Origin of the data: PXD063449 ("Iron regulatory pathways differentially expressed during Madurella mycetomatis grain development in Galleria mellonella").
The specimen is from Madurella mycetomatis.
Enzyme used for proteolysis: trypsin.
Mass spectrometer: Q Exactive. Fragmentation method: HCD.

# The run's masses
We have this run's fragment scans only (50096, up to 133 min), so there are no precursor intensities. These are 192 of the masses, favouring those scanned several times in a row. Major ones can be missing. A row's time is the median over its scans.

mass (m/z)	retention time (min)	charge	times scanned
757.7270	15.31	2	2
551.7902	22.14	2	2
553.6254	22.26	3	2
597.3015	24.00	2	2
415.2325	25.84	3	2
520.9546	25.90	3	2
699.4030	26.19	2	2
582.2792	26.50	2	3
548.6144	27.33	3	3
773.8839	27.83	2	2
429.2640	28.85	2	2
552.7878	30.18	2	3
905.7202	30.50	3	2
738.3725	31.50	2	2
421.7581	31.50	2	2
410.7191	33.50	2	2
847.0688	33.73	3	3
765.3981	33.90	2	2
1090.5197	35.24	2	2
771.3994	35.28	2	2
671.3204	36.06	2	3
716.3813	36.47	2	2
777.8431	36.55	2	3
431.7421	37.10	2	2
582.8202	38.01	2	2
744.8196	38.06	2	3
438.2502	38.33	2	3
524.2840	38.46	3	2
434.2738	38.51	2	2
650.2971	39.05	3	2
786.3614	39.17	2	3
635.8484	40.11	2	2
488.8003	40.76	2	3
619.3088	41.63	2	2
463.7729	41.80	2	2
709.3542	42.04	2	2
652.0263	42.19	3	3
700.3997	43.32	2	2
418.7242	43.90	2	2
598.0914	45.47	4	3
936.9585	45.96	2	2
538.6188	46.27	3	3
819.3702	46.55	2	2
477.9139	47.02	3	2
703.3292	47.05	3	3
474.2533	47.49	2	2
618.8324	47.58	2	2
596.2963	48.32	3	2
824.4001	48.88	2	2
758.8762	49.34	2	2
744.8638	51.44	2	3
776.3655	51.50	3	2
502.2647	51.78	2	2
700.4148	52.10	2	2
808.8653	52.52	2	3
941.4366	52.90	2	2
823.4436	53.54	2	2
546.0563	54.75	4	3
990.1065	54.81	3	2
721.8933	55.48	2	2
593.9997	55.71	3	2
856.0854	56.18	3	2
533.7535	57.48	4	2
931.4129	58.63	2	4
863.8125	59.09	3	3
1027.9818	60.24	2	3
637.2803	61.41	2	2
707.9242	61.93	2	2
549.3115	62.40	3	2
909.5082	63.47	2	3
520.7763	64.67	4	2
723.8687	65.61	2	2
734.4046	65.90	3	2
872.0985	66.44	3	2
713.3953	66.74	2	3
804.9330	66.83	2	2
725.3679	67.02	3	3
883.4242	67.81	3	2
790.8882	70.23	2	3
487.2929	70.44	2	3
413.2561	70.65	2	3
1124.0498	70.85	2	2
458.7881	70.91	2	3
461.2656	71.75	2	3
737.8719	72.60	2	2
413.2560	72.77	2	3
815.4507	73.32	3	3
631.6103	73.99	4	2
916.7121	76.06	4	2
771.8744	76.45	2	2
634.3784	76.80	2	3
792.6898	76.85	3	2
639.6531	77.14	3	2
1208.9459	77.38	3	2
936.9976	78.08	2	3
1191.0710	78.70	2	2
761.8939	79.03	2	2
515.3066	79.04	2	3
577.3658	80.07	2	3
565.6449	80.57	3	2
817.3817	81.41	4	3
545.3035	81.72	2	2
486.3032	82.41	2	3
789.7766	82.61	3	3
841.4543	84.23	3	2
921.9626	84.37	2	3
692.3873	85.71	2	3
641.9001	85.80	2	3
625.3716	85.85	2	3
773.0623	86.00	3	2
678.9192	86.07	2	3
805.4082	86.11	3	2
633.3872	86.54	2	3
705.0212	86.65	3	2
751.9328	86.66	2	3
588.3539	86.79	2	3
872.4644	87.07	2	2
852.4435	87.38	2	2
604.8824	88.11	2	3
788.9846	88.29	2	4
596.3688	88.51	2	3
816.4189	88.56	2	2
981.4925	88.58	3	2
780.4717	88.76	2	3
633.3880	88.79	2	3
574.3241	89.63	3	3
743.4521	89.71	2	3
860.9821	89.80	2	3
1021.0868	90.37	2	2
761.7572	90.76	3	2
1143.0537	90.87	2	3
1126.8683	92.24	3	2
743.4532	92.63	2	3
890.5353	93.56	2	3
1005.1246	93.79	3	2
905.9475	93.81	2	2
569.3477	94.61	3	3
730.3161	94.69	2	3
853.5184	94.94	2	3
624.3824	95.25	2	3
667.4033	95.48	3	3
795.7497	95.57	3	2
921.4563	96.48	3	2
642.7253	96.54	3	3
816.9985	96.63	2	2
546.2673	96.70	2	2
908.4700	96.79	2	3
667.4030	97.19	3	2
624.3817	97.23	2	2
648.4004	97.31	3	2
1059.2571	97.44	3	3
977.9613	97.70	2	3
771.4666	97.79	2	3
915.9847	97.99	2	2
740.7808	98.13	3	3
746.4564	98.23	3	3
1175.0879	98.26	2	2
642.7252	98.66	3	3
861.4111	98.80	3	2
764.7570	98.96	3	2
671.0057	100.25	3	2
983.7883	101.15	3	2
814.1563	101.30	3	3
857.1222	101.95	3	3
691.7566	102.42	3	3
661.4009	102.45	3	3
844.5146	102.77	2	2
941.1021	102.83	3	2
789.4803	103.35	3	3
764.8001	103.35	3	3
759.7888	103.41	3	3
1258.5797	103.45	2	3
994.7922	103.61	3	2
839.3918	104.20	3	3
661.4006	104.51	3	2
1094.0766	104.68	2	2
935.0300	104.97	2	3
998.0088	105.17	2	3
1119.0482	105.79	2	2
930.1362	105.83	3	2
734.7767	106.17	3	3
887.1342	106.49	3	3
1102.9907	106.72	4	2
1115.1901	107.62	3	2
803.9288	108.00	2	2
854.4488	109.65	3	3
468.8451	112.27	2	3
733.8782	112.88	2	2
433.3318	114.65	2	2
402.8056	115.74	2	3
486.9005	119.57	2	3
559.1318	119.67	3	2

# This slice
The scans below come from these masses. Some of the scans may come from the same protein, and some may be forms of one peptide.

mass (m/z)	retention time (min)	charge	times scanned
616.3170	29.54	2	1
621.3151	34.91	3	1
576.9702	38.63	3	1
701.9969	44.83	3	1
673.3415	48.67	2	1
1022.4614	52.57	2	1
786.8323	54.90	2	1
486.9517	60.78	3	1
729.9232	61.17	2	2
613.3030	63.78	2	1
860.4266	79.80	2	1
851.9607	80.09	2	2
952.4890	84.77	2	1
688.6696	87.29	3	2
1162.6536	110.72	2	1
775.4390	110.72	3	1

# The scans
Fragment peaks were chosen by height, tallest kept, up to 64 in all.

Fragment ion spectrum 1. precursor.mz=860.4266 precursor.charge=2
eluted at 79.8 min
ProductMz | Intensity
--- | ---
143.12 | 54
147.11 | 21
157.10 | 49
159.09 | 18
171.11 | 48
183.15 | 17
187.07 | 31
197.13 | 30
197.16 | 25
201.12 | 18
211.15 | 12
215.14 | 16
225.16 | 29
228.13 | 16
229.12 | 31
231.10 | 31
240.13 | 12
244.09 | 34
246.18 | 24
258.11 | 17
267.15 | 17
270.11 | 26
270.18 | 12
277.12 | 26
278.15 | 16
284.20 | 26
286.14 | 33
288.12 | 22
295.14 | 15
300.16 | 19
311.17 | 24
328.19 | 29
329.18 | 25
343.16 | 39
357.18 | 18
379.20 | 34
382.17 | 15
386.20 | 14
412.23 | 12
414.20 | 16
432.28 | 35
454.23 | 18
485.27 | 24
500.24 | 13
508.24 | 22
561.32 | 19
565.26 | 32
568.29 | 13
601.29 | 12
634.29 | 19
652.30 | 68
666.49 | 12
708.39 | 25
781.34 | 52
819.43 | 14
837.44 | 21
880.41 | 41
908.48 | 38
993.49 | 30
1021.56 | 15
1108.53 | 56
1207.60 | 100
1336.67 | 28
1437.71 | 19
Proposed peptide: GVADGIVDLVESGETMK (prob. 0.99)
Labelled peaks:
- y1+ +K, 147.11
- y2+ +M, 278.15
- y3+ +T, 379.20
- y4+ +E, 508.24
- y5+ +G, 565.26
- y6+ +S, 652.30
- y7+ +E, 781.34
- y8+ +V, 880.41
- y9+ +L, 993.49
- y10+ +D, 1108.53
- y11+ +V, 1207.60
- b2+ +GV, 157.10
- b3+ +A, 228.13
- b4+ +D, 343.16
- y6-H2O+, 634.29
- b5-H2O+, 382.17
- internal-ADG, 244.09
- internal-GET-H2O, 270.11
- internal-GIV, 270.18
- internal-VAD, 286.14
- internal-GET, 288.12
- internal-IVD, 328.19
- internal-ADGI, 357.18

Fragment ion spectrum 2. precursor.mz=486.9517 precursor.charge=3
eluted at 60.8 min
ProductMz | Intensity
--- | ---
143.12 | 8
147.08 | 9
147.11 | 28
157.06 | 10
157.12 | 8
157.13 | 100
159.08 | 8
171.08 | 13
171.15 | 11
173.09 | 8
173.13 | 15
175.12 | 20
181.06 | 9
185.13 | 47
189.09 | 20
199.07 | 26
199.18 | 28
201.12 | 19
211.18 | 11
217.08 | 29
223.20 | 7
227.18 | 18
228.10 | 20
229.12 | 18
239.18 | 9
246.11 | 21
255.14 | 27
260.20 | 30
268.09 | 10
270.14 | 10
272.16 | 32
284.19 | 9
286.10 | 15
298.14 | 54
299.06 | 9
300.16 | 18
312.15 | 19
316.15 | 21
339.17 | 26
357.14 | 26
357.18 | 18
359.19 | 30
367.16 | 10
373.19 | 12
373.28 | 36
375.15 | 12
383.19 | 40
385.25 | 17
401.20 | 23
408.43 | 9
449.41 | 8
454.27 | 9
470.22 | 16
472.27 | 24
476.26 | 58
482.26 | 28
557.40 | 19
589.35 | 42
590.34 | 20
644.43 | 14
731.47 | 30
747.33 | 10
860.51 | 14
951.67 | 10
Proposed peptide: AIDTVVESSAILIK (prob. 0.99)
Labelled peaks:
- y1+ +K, 147.11
- y2+ +I, 260.20
- y3+ +L, 373.28
- y5+ +AI, 557.40
- y6+ +S, 644.43
- y7+ +S, 731.47
- y8+ +E, 860.51
- b2+ +AI, 185.13
- b3+ +D, 300.16
- b4+ +T, 401.20
- b4-H2O+, 383.19
- b5-H2O+, 482.26
- a2+, 157.13
- a3+, 272.16
- internal-SSA-H2O, 228.10
- internal-SSA, 246.11
- internal-DTV-H2O, 298.14
- internal-DTV, 316.15
- internal-SSAI, 359.19
- internal-ESSA, 375.15
- internal-SAIL, 385.25

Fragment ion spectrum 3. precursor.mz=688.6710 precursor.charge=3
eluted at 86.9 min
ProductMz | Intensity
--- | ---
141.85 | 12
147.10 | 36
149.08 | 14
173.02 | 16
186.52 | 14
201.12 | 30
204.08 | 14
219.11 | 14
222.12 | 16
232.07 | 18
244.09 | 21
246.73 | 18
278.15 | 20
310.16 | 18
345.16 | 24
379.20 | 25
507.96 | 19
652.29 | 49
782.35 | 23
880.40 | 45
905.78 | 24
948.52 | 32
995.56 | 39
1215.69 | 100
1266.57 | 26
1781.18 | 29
Relative to scan 1, this peptide measures about 344.15 Da heavier. Shared peaks include that scan's y2+, y3+, y6+ and y8+.
Proposed peptide: C(+57.02)ALGVADGIVDLVESGETMK (prob. 0.90)
Labelled peaks:
- y2+ +MK, 278.15
- y3+ +T, 379.20
- y6+ +SGE, 652.29
- y8+ +VE, 880.40
- b2+ +C(+57.02)A, 232.07
- b3+ +L, 345.16
- a2+, 204.08
- internal-ADG, 244.09

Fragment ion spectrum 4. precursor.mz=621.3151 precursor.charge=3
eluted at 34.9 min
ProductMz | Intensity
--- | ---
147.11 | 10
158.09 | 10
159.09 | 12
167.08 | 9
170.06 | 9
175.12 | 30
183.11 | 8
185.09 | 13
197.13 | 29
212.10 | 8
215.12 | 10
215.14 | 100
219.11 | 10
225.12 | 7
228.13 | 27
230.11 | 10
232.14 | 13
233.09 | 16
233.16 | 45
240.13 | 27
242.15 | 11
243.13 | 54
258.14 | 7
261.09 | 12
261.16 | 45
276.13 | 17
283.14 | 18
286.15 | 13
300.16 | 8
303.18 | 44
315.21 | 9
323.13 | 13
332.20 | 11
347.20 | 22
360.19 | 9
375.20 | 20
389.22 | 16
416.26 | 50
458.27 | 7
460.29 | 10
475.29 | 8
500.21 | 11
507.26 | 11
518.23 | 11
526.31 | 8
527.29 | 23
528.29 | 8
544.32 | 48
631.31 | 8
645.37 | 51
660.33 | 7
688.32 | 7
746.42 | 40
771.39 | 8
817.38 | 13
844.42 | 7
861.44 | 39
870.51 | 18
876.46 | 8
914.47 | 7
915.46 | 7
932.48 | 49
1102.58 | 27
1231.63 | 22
Proposed peptide: LEMEKEGIADTTQLAGR (prob. 0.99)
Labelled peaks:
- y1+ +R, 175.12
- y2+ +G, 232.14
- y3+ +A, 303.18
- y4+ +L, 416.26
- y5+ +Q, 544.32
- y6+ +T, 645.37
- y7+ +T, 746.42
- y8+ +D, 861.44
- y9+ +A, 932.48
- y11+ +GI, 1102.58
- y12+ +E, 1231.63
- b2+ +LE, 243.13
- b5+ +MEK, 631.31
- b7+ +EG, 817.38
- b16++, 844.42
- y1-NH3+, 158.09
- y2-NH3+, 215.12
- y3-NH3+, 286.15
- y5-NH3+, 527.29
- y9-H2O+, 914.47
- y9-NH3+, 915.46
- b2-H2O+, 225.12
- b14-H2O++, 771.39
- a2+, 215.14
- internal-TQ-H2O, 212.10
- internal-TQ, 230.11
- internal-EM-CO, 233.09
- internal-EK-H2O, 240.13
- internal-QL, 242.15
- internal-EK, 258.14
- internal-EM, 261.09
- internal-EGI, 300.16
- internal-EMEK, 518.23

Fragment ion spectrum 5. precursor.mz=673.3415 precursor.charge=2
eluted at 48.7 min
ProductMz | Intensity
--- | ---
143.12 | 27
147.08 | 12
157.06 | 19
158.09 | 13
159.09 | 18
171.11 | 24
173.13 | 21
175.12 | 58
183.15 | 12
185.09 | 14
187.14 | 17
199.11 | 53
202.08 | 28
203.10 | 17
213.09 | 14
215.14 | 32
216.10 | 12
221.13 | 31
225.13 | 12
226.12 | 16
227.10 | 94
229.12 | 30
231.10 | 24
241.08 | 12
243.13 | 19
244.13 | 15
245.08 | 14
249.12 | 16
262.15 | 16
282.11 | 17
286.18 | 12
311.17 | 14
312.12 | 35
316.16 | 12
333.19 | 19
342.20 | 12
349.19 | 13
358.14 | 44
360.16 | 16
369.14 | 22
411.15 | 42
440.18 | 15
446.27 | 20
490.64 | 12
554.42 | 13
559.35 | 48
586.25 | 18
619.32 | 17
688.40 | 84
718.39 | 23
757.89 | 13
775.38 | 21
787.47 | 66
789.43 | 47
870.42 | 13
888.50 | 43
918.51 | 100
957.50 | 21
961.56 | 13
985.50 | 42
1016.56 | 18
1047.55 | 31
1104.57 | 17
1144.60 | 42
Proposed peptide: SNPEMVELIASR (prob. 0.99)
Labelled peaks:
- y1+ +R, 175.12
- y2+ +S, 262.15
- y3+ +A, 333.19
- y4+ +I, 446.27
- y5+ +L, 559.35
- y6+ +E, 688.40
- y7+ +V, 787.47
- y8+ +M, 918.51
- y9+ +E, 1047.55
- y10+ +P, 1144.60
- b2+ +SN, 202.08
- y1-NH3+, 158.09
- y3-NH3+, 316.16
- b3-NH3+, 282.11
- b4-NH3+, 411.15
- internal-VEL, 342.20
- internal-PEM, 358.14
- internal-EMV, 360.16
- internal-PEMVE, 586.25

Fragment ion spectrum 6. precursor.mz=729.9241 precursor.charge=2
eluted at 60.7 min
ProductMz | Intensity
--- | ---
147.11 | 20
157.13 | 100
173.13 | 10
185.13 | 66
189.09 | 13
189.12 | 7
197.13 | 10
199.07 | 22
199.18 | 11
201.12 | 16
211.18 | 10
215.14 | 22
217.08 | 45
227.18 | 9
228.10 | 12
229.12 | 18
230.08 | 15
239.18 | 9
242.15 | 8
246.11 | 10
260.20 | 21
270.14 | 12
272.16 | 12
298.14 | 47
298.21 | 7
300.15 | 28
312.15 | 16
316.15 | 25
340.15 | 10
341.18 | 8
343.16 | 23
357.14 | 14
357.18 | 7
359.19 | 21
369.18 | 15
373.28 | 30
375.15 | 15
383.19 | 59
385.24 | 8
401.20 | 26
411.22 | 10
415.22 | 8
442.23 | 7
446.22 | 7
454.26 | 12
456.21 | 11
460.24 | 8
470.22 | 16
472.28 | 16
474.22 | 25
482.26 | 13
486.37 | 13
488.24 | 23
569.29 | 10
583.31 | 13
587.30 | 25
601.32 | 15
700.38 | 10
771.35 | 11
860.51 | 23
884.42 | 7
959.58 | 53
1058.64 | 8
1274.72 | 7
The same neutral mass as scan 2, at another charge and at about the same time. Recurring here: that scan's b2+, b3+, b4+, y1+, y2+, y3+ and y8+.
Proposed peptide: AIDTVVESSAILIK (prob. 0.99)
Labelled peaks:
- y1+ +K, 147.11
- y2+ +I, 260.20
- y3+ +L, 373.28
- y4+ +I, 486.37
- y8+, 860.51
- y9+ +V, 959.58
- y10+ +V, 1058.64
- y12+ +DT, 1274.72
- b2+ +AI, 185.13
- b3+ +D, 300.15
- b4+ +T, 401.20
- b4-H2O+, 383.19
- b5-H2O+, 482.26
- a2+, 157.13
- a3+, 272.16
- internal-TV-CO, 173.13
- internal-DT-CO, 189.09
- internal-DT-H2O, 199.07
- internal-IL-CO, 199.18
- internal-TV, 201.12
- internal-DT, 217.08
- internal-IL, 227.18
- internal-SSA-H2O, 228.10
- internal-ID, 229.12
- internal-SSA, 246.11
- internal-DTV-H2O, 298.14
- internal-AIL, 298.21
- internal-DTV, 316.15
- internal-SSAI, 359.19
- internal-ESSA, 375.15
- internal-SAIL, 385.24
- internal-DTVV, 415.22

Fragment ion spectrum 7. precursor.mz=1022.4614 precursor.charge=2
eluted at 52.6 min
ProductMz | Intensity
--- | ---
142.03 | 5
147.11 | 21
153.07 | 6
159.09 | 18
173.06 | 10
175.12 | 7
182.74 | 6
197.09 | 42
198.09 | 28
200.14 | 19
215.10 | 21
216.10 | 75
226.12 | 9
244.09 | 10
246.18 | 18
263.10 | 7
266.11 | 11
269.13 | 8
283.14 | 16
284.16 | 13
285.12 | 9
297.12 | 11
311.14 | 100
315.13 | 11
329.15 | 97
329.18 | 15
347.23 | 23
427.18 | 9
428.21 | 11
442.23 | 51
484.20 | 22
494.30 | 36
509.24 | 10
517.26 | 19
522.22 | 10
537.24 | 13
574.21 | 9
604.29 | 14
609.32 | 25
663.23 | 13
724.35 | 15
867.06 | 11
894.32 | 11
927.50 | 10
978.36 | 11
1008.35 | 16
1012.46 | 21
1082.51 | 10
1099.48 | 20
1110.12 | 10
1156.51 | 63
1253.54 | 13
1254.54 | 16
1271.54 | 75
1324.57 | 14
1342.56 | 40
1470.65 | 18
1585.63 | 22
Proposed peptide: unassigned

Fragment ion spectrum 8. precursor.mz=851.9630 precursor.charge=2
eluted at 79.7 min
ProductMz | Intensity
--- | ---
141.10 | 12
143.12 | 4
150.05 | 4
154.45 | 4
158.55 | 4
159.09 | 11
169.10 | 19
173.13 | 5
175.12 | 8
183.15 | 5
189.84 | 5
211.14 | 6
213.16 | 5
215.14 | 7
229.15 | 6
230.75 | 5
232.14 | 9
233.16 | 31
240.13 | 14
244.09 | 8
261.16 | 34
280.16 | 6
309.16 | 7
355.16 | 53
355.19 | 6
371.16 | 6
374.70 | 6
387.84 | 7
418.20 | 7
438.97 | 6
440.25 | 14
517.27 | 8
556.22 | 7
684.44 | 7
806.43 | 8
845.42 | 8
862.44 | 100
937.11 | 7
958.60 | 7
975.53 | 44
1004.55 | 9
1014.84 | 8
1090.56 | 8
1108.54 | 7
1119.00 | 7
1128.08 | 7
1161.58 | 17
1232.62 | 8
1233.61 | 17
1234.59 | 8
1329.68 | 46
Proposed peptide: IFLPAADIPTFVGEGR (prob. 0.99)
Labelled peaks:
- y1+ +R, 175.12
- y2+ +G, 232.14
- y4+ +GE, 418.20
- y5+ +V, 517.27
- y8+ +PTF, 862.44
- y9+ +I, 975.53
- y10+ +D, 1090.56
- y11+ +A, 1161.58
- y12+ +A, 1232.62
- y13+ +P, 1329.68
- b2+ +IF, 261.16
- y8-NH3+, 845.42
- a2+, 233.16
- internal-PA-CO, 141.10
- internal-PA, 169.10
- internal-LP-CO, 183.15
- internal-LP, 211.14
- internal-PAA, 240.13
- internal-GEG, 244.09
- internal-PAAD, 355.16

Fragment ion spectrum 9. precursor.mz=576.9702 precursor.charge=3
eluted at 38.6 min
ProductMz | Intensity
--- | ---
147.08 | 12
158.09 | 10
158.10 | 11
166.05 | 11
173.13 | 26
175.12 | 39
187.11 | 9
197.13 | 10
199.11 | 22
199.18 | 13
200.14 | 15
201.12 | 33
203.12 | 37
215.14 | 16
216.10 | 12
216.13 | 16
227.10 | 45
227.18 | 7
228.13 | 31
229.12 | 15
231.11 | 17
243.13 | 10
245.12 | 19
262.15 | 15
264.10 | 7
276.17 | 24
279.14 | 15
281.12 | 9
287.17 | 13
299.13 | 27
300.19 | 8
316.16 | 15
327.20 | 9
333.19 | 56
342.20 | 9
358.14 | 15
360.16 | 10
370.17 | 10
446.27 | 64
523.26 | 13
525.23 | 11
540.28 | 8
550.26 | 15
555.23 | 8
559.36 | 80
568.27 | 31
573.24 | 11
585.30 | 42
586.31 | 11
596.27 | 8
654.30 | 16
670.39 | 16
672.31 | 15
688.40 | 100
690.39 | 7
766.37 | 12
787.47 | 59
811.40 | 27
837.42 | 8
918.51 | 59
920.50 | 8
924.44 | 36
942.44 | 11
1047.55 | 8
Compared with scan 5, the neutral mass is about 383.22 Da heavier. The peaks in common include that scan's y2+, y3+, y4+, y5+, y6+, y7+, y8+ and y9+. Moved by the same mass: scan 5's b2+ to 585.30 (b6+ here).
Proposed peptide: SKAPSNPEMVELIASR (prob. 0.99)
Labelled peaks:
- y1+ +R, 175.12
- y2+ +S, 262.15
- y3+ +A, 333.19
- y4+ +I, 446.27
- y5+ +L, 559.36
- y6+ +E, 688.40
- y7+ +V, 787.47
- y8+ +M, 918.51
- y9+ +E, 1047.55
- b2+ +SK, 216.13
- b3+ +A, 287.17
- b6+ +PSN, 585.30
- b8+ +PE, 811.40
- b9+ +M, 942.44
- y1-NH3+, 158.09
- y2-NH3+, 245.12
- y3-NH3+, 316.16
- y6-H2O+, 670.39
- b2-NH3+, 199.11
- b6-NH3+, 568.27
- internal-LI-CO, 199.18
- internal-KA, 200.14
- internal-VE-CO, 201.12
- internal-MV-CO, 203.12
- internal-EL-CO, 215.14
- internal-PE, 227.10
- internal-LI, 227.18
- internal-VE, 229.12
- internal-MV, 231.11
- internal-EL, 243.13
- internal-PSN-H2O, 281.12
- internal-PSN, 299.13
- internal-VEL, 342.20
- internal-PEM, 358.14
- internal-EMV, 360.16
- internal-APSN, 370.17
- internal-PSNPE, 525.23

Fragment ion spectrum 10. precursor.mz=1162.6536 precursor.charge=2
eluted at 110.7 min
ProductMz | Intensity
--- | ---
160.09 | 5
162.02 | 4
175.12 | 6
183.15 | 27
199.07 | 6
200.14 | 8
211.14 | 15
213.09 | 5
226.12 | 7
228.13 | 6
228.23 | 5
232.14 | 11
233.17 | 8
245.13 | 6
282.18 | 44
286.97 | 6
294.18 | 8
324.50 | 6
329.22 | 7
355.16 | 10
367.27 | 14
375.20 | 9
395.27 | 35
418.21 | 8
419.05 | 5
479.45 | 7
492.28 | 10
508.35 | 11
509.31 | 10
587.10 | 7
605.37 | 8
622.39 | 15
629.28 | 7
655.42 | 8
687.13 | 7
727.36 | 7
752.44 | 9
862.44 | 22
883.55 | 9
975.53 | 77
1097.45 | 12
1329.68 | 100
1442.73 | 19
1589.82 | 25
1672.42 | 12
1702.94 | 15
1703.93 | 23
Relative to scan 8, this peptide measures about 621.38 Da heavier. Shared peaks include that scan's y1+, y2+, y4+, y8+, y9+ and y13+.
Proposed peptide: NLPIALIFLPAADIPTFVGEGR (prob. 0.90)
Labelled peaks:
- y1+ +R, 175.12
- y2+ +G, 232.14
- y4+ +GE, 418.21
- y8+, 862.44
- y9+ +I, 975.53
- y13+, 1329.68
- y15+ +FL, 1589.82
- y16+ +I, 1702.94
- b2+ +NL, 228.13
- b5+ +PIA, 509.31
- b6+ +L, 622.39
- b5-NH3+, 492.28
- b6-NH3+, 605.37
- a2+, 200.14
- internal-LP-CO, 183.15
- internal-LP, 211.14
- internal-PIA, 282.18
- internal-PAAD, 355.16
- internal-LPIA, 395.27
- internal-PIALI, 508.35
- internal-PIALIF, 655.42
- y16+ isotope, 1703.93

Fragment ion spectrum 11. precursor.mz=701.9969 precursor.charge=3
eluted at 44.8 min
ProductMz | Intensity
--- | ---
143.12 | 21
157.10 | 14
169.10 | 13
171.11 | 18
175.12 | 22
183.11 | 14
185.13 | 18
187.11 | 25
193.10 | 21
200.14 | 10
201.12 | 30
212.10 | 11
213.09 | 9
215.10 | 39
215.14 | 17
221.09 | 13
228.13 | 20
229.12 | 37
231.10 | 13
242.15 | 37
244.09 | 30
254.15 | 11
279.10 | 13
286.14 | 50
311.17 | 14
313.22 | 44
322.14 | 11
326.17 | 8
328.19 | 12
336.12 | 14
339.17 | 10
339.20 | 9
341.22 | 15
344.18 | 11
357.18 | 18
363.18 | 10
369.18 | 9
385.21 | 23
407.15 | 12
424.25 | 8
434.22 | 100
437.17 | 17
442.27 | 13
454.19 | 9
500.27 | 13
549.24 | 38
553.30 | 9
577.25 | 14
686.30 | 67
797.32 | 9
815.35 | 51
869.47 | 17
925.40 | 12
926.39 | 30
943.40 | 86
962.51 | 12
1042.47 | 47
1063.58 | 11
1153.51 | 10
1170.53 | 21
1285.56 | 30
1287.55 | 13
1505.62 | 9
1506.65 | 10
Proposed peptide: VDLGITGYDQVQEHDAGMR (prob. 0.99)
Labelled peaks:
- y1+ +R, 175.12
- y3+ +GM, 363.18
- y4+ +A, 434.22
- y5+ +D, 549.24
- y6+ +H, 686.30
- y7+ +E, 815.35
- y8+ +Q, 943.40
- y9+ +V, 1042.47
- y10+ +Q, 1170.53
- y11+ +D, 1285.56
- b2+ +VD, 215.10
- b3+ +L, 328.19
- b4+ +G, 385.21
- y8-H2O+, 925.40
- y8-NH3+, 926.39
- y10-NH3+, 1153.51
- y10-NH3++, 577.25
- a2+, 187.11
- internal-LG-CO, 143.12
- internal-LG, 171.11
- internal-GY-CO, 193.10
- internal-QV-CO, 200.14
- internal-DL-CO, 201.12
- internal-IT, 215.14
- internal-GY, 221.09
- internal-QV, 228.13
- internal-DL, 229.12
- internal-DQ, 244.09
- internal-YD, 279.10
- internal-DLG, 286.14
- internal-TGY, 322.14
- internal-GYD, 336.12
- internal-VQE-H2O, 339.17
- internal-VQE, 357.18
- internal-YDQ, 407.15
- internal-TGYD, 437.17

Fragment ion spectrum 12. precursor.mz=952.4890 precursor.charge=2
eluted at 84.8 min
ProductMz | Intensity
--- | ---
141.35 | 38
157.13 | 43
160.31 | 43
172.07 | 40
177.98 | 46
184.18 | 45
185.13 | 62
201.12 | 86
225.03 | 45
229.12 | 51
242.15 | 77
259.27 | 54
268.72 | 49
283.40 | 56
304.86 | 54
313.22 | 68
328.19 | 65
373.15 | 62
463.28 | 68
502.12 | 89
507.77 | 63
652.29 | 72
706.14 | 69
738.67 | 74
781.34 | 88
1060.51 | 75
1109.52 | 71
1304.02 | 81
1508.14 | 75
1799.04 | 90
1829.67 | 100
Proposed peptide: ALGVADGIVDLVESGETMK (prob. 0.60)
Labelled peaks:
- y6+, 652.29
- y7+ +E, 781.34
- b2+ +AL, 185.13
- b3+ +G, 242.15
- a2+, 157.13

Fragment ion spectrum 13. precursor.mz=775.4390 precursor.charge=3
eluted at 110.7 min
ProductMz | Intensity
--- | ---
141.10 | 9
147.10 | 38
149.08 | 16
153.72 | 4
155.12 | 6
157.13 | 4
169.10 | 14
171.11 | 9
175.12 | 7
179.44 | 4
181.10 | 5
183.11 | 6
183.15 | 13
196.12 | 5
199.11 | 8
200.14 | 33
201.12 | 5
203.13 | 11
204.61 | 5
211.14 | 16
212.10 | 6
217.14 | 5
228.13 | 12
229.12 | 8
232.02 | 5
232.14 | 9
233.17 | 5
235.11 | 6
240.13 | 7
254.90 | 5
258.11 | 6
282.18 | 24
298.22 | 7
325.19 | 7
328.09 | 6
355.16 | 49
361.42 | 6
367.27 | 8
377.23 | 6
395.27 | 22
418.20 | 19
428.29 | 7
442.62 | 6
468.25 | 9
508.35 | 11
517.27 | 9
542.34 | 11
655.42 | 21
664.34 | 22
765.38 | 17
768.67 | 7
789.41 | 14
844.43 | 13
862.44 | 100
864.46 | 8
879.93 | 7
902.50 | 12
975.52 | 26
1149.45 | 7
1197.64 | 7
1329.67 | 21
Same neutral mass as scan 10, at another charge and at about the same time. The peaks in common include scan 10's b2+, y1+, y2+, y4+, y8+, y9+ and y13+.
Proposed peptide: NLPIALIFLPAADIPTFVGEGR (prob. 0.99)
Labelled peaks:
- y1+ +R, 175.12
- y2+ +G, 232.14
- y3++ +E, 181.10
- y4+ +G, 418.20
- y5+ +V, 517.27
- y6+ +F, 664.34
- y7+ +T, 765.38
- y8+ +P, 862.44
- y9+ +I, 975.52
- y13+, 1329.67
- b2+ +NL, 228.13
- b3+ +P, 325.19
- y8-H2O+, 844.43
- a2+, 200.14
- internal-PAA, 240.13
- internal-AAD, 258.11
- internal-PIA, 282.18
- internal-IAL, 298.22
- internal-PAAD, 355.16
- internal-LPIA, 395.27
- internal-PAADI, 468.25
- internal-PIALI, 508.35
- internal-PIALIF, 655.42

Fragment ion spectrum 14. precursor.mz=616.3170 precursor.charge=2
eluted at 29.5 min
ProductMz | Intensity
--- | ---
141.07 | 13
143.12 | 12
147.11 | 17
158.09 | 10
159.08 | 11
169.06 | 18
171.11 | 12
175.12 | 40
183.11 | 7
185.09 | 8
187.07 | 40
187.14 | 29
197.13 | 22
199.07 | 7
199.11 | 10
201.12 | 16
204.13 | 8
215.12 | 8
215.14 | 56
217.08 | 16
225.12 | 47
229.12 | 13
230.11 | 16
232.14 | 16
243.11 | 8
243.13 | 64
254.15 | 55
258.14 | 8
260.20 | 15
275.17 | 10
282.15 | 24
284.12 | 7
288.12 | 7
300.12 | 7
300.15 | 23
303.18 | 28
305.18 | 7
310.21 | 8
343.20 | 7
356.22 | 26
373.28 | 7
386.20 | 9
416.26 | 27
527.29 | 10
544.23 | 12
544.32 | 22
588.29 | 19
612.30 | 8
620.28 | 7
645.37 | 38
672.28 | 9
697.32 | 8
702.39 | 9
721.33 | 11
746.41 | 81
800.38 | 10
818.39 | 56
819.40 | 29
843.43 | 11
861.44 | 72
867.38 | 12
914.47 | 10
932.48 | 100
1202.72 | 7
Relative to scan 4, this peptide measures about 630.30 Da lighter. The peaks in common include that scan's y2+, y3+, y4+, y5+, y6+, y7+, y8+ and y9+.
Proposed peptide: EGIADTTQLAGR (prob. 0.99)
Labelled peaks:
- y1+ +R, 175.12
- y2+ +G, 232.14
- y3+ +A, 303.18
- y4+ +L, 416.26
- y5+ +Q, 544.32
- y6+ +T, 645.37
- y7+ +T, 746.41
- y8+ +D, 861.44
- y9+ +A, 932.48
- b2+ +EG, 187.07
- b3+ +I, 300.15
- y1-NH3+, 158.09
- y5-NH3+, 527.29
- y8-H2O+, 843.43
- y9-H2O+, 914.47
- b2-H2O+, 169.06
- b3-H2O+, 282.15
- a2+, 159.08
- internal-GI-CO, 143.12
- internal-GI, 171.11
- internal-DT-H2O, 199.07
- internal-DT, 217.08
- internal-TQ, 230.11
- internal-ADT, 288.12
- internal-TQL, 343.20

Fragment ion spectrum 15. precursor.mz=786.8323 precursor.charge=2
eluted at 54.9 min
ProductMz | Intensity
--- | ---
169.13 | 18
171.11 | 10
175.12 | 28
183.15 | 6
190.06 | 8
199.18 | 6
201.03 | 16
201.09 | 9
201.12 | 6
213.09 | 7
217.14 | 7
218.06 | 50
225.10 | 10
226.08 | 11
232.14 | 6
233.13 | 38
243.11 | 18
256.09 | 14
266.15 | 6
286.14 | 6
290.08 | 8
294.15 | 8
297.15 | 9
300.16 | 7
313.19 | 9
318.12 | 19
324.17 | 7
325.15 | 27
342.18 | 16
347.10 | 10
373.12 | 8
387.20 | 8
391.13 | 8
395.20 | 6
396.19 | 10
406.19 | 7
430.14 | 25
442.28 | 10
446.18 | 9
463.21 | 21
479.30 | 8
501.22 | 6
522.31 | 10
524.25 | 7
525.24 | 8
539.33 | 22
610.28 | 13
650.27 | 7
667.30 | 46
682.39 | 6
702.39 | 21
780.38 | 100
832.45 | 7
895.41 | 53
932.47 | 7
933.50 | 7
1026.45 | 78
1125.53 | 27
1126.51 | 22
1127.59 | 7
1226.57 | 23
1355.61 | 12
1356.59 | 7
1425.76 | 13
Proposed peptide: GC(+57.02)ETVMDLGFGAC(+57.02)R (prob. 0.99)
Labelled peaks:
- y1+ +R, 175.12
- y3+ +AC(+57.02), 406.19
- y4+ +G, 463.21
- y5+ +F, 610.28
- y6+ +G, 667.30
- y7+ +L, 780.38
- y8+ +D, 895.41
- y9+ +M, 1026.45
- y10+ +V, 1125.53
- y11+ +T, 1226.57
- y12+ +E, 1355.61
- b2+ +GC(+57.02), 218.06
- b3+ +E, 347.10
- y2-NH3+, 318.12
- y4-NH3+, 446.18
- y6-NH3+, 650.27
- b4-H2O+, 430.14
- a2+, 190.06
- internal-LG, 171.11
- internal-TV, 201.12
- internal-DLG, 286.14
- internal-C(+57.02)E, 290.08
- internal-C(+57.02)ET-H2O, 373.12
- internal-C(+57.02)ET, 391.13

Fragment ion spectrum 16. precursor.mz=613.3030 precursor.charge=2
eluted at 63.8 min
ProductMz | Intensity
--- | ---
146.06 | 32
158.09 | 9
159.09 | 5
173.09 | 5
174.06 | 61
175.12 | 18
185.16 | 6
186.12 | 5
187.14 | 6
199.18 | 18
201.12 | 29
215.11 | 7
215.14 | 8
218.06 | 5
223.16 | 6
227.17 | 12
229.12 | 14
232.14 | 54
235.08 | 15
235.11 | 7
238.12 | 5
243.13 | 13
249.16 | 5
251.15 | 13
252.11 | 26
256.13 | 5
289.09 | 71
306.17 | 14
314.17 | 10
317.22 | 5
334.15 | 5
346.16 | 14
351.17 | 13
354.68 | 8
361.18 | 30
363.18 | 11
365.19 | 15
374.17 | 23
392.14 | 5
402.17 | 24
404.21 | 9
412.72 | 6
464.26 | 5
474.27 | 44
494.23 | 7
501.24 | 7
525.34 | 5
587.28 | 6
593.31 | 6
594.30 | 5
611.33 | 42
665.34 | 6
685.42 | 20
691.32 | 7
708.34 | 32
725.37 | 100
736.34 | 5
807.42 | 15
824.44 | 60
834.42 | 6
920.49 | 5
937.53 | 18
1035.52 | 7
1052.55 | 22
Proposed peptide: (+42.01)-MDLVNHLEGR (prob. 0.99)
Labelled peaks:
- y1+ +R, 175.12
- y2+ +G, 232.14
- y3+ +E, 361.18
- y4+ +L, 474.27
- y5+ +H, 611.33
- y5++, 306.17
- y6+ +N, 725.37
- y6++, 363.18
- y7+ +V, 824.44
- y7++, 412.72
- y8+ +L, 937.53
- y9+ +D, 1052.55
- b1+ +(+42.01)-M, 174.06
- b2+ +D, 289.09
- b3+ +L, 402.17
- b4+ +V, 501.24
- y1-NH3+, 158.09
- y2-NH3+, 215.11
- y5-NH3+, 594.30
- y6-NH3+, 708.34
- y6-NH3++, 354.68
- y7-NH3+, 807.42
- y7-NH3++, 404.21
- y8-NH3+, 920.49
- y9-NH3+, 1035.52
- a1+, 146.06
- a3+, 374.17
- internal-DL-CO, 201.12
- internal-LE-CO, 215.14
- internal-HL-CO, 223.16
- internal-DL, 229.12
- internal-LE, 243.13
- internal-HL, 251.15
- internal-NH, 252.11
- internal-NHL, 365.19
- internal-LVNH, 464.26
- internal-NHLE, 494.23

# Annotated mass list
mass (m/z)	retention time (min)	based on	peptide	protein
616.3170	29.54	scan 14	EGIADTTQLAGR	ATP phosphoribosyltransferase (A0A175W0H8)
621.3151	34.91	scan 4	LEMEKEGIADTTQLAGR	ATP phosphoribosyltransferase (A0A175W0H8)
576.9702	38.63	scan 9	SKAPSNPEMVELIASR	ATP phosphoribosyltransferase (A0A175W0H8)
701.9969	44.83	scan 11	VDLGITGYDQVQEHDAGMR	ATP phosphoribosyltransferase (A0A175W0H8)
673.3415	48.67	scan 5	SNPEMVELIASR	ATP phosphoribosyltransferase (A0A175W0H8)
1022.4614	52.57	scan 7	unknown	-
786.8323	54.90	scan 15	GC(+57.02)ETVMDLGFGAC(+57.02)R	ATP phosphoribosyltransferase (A0A175W0H8)
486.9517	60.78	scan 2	AIDTVVESSAILIK	ATP phosphoribosyltransferase (A0A175W0H8)
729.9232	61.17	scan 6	AIDTVVESSAILIK	ATP phosphoribosyltransferase (A0A175W0H8)
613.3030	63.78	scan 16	(+42.01)-MDLVNHLEGR	ATP phosphoribosyltransferase (A0A175W0H8)
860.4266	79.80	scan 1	GVADGIVDLVESGETMK	ATP phosphoribosyltransferase (A0A175W0H8)
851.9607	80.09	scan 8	IFLPAADIPTFVGEGR	ATP phosphoribosyltransferase (A0A175W0H8)
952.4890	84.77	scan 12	ALGVADGIVDLVESGETMK (uncertain)	ATP phosphoribosyltransferase (A0A175W0H8), if the peptide is right
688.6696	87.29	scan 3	C(+57.02)ALGVADGIVDLVESGETMK	ATP phosphoribosyltransferase (A0A175W0H8)
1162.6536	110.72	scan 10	NLPIALIFLPAADIPTFVGEGR	ATP phosphoribosyltransferase (A0A175W0H8)
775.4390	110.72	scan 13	NLPIALIFLPAADIPTFVGEGR	ATP phosphoribosyltransferase (A0A175W0H8)

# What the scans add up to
- Scans 1, 2, 3, 4, 5, 6, 8, 9, 10, 11, 13, 14, 15 and 16: 12 peptides of ATP phosphoribosyltransferase (MMYC01_208156, A0A175W0H8). These scans cover residues 1-10, 49-89, 109-122, 159-175, 192-211 and 217-246 of its 330 residues. Scan 12 may belong here too.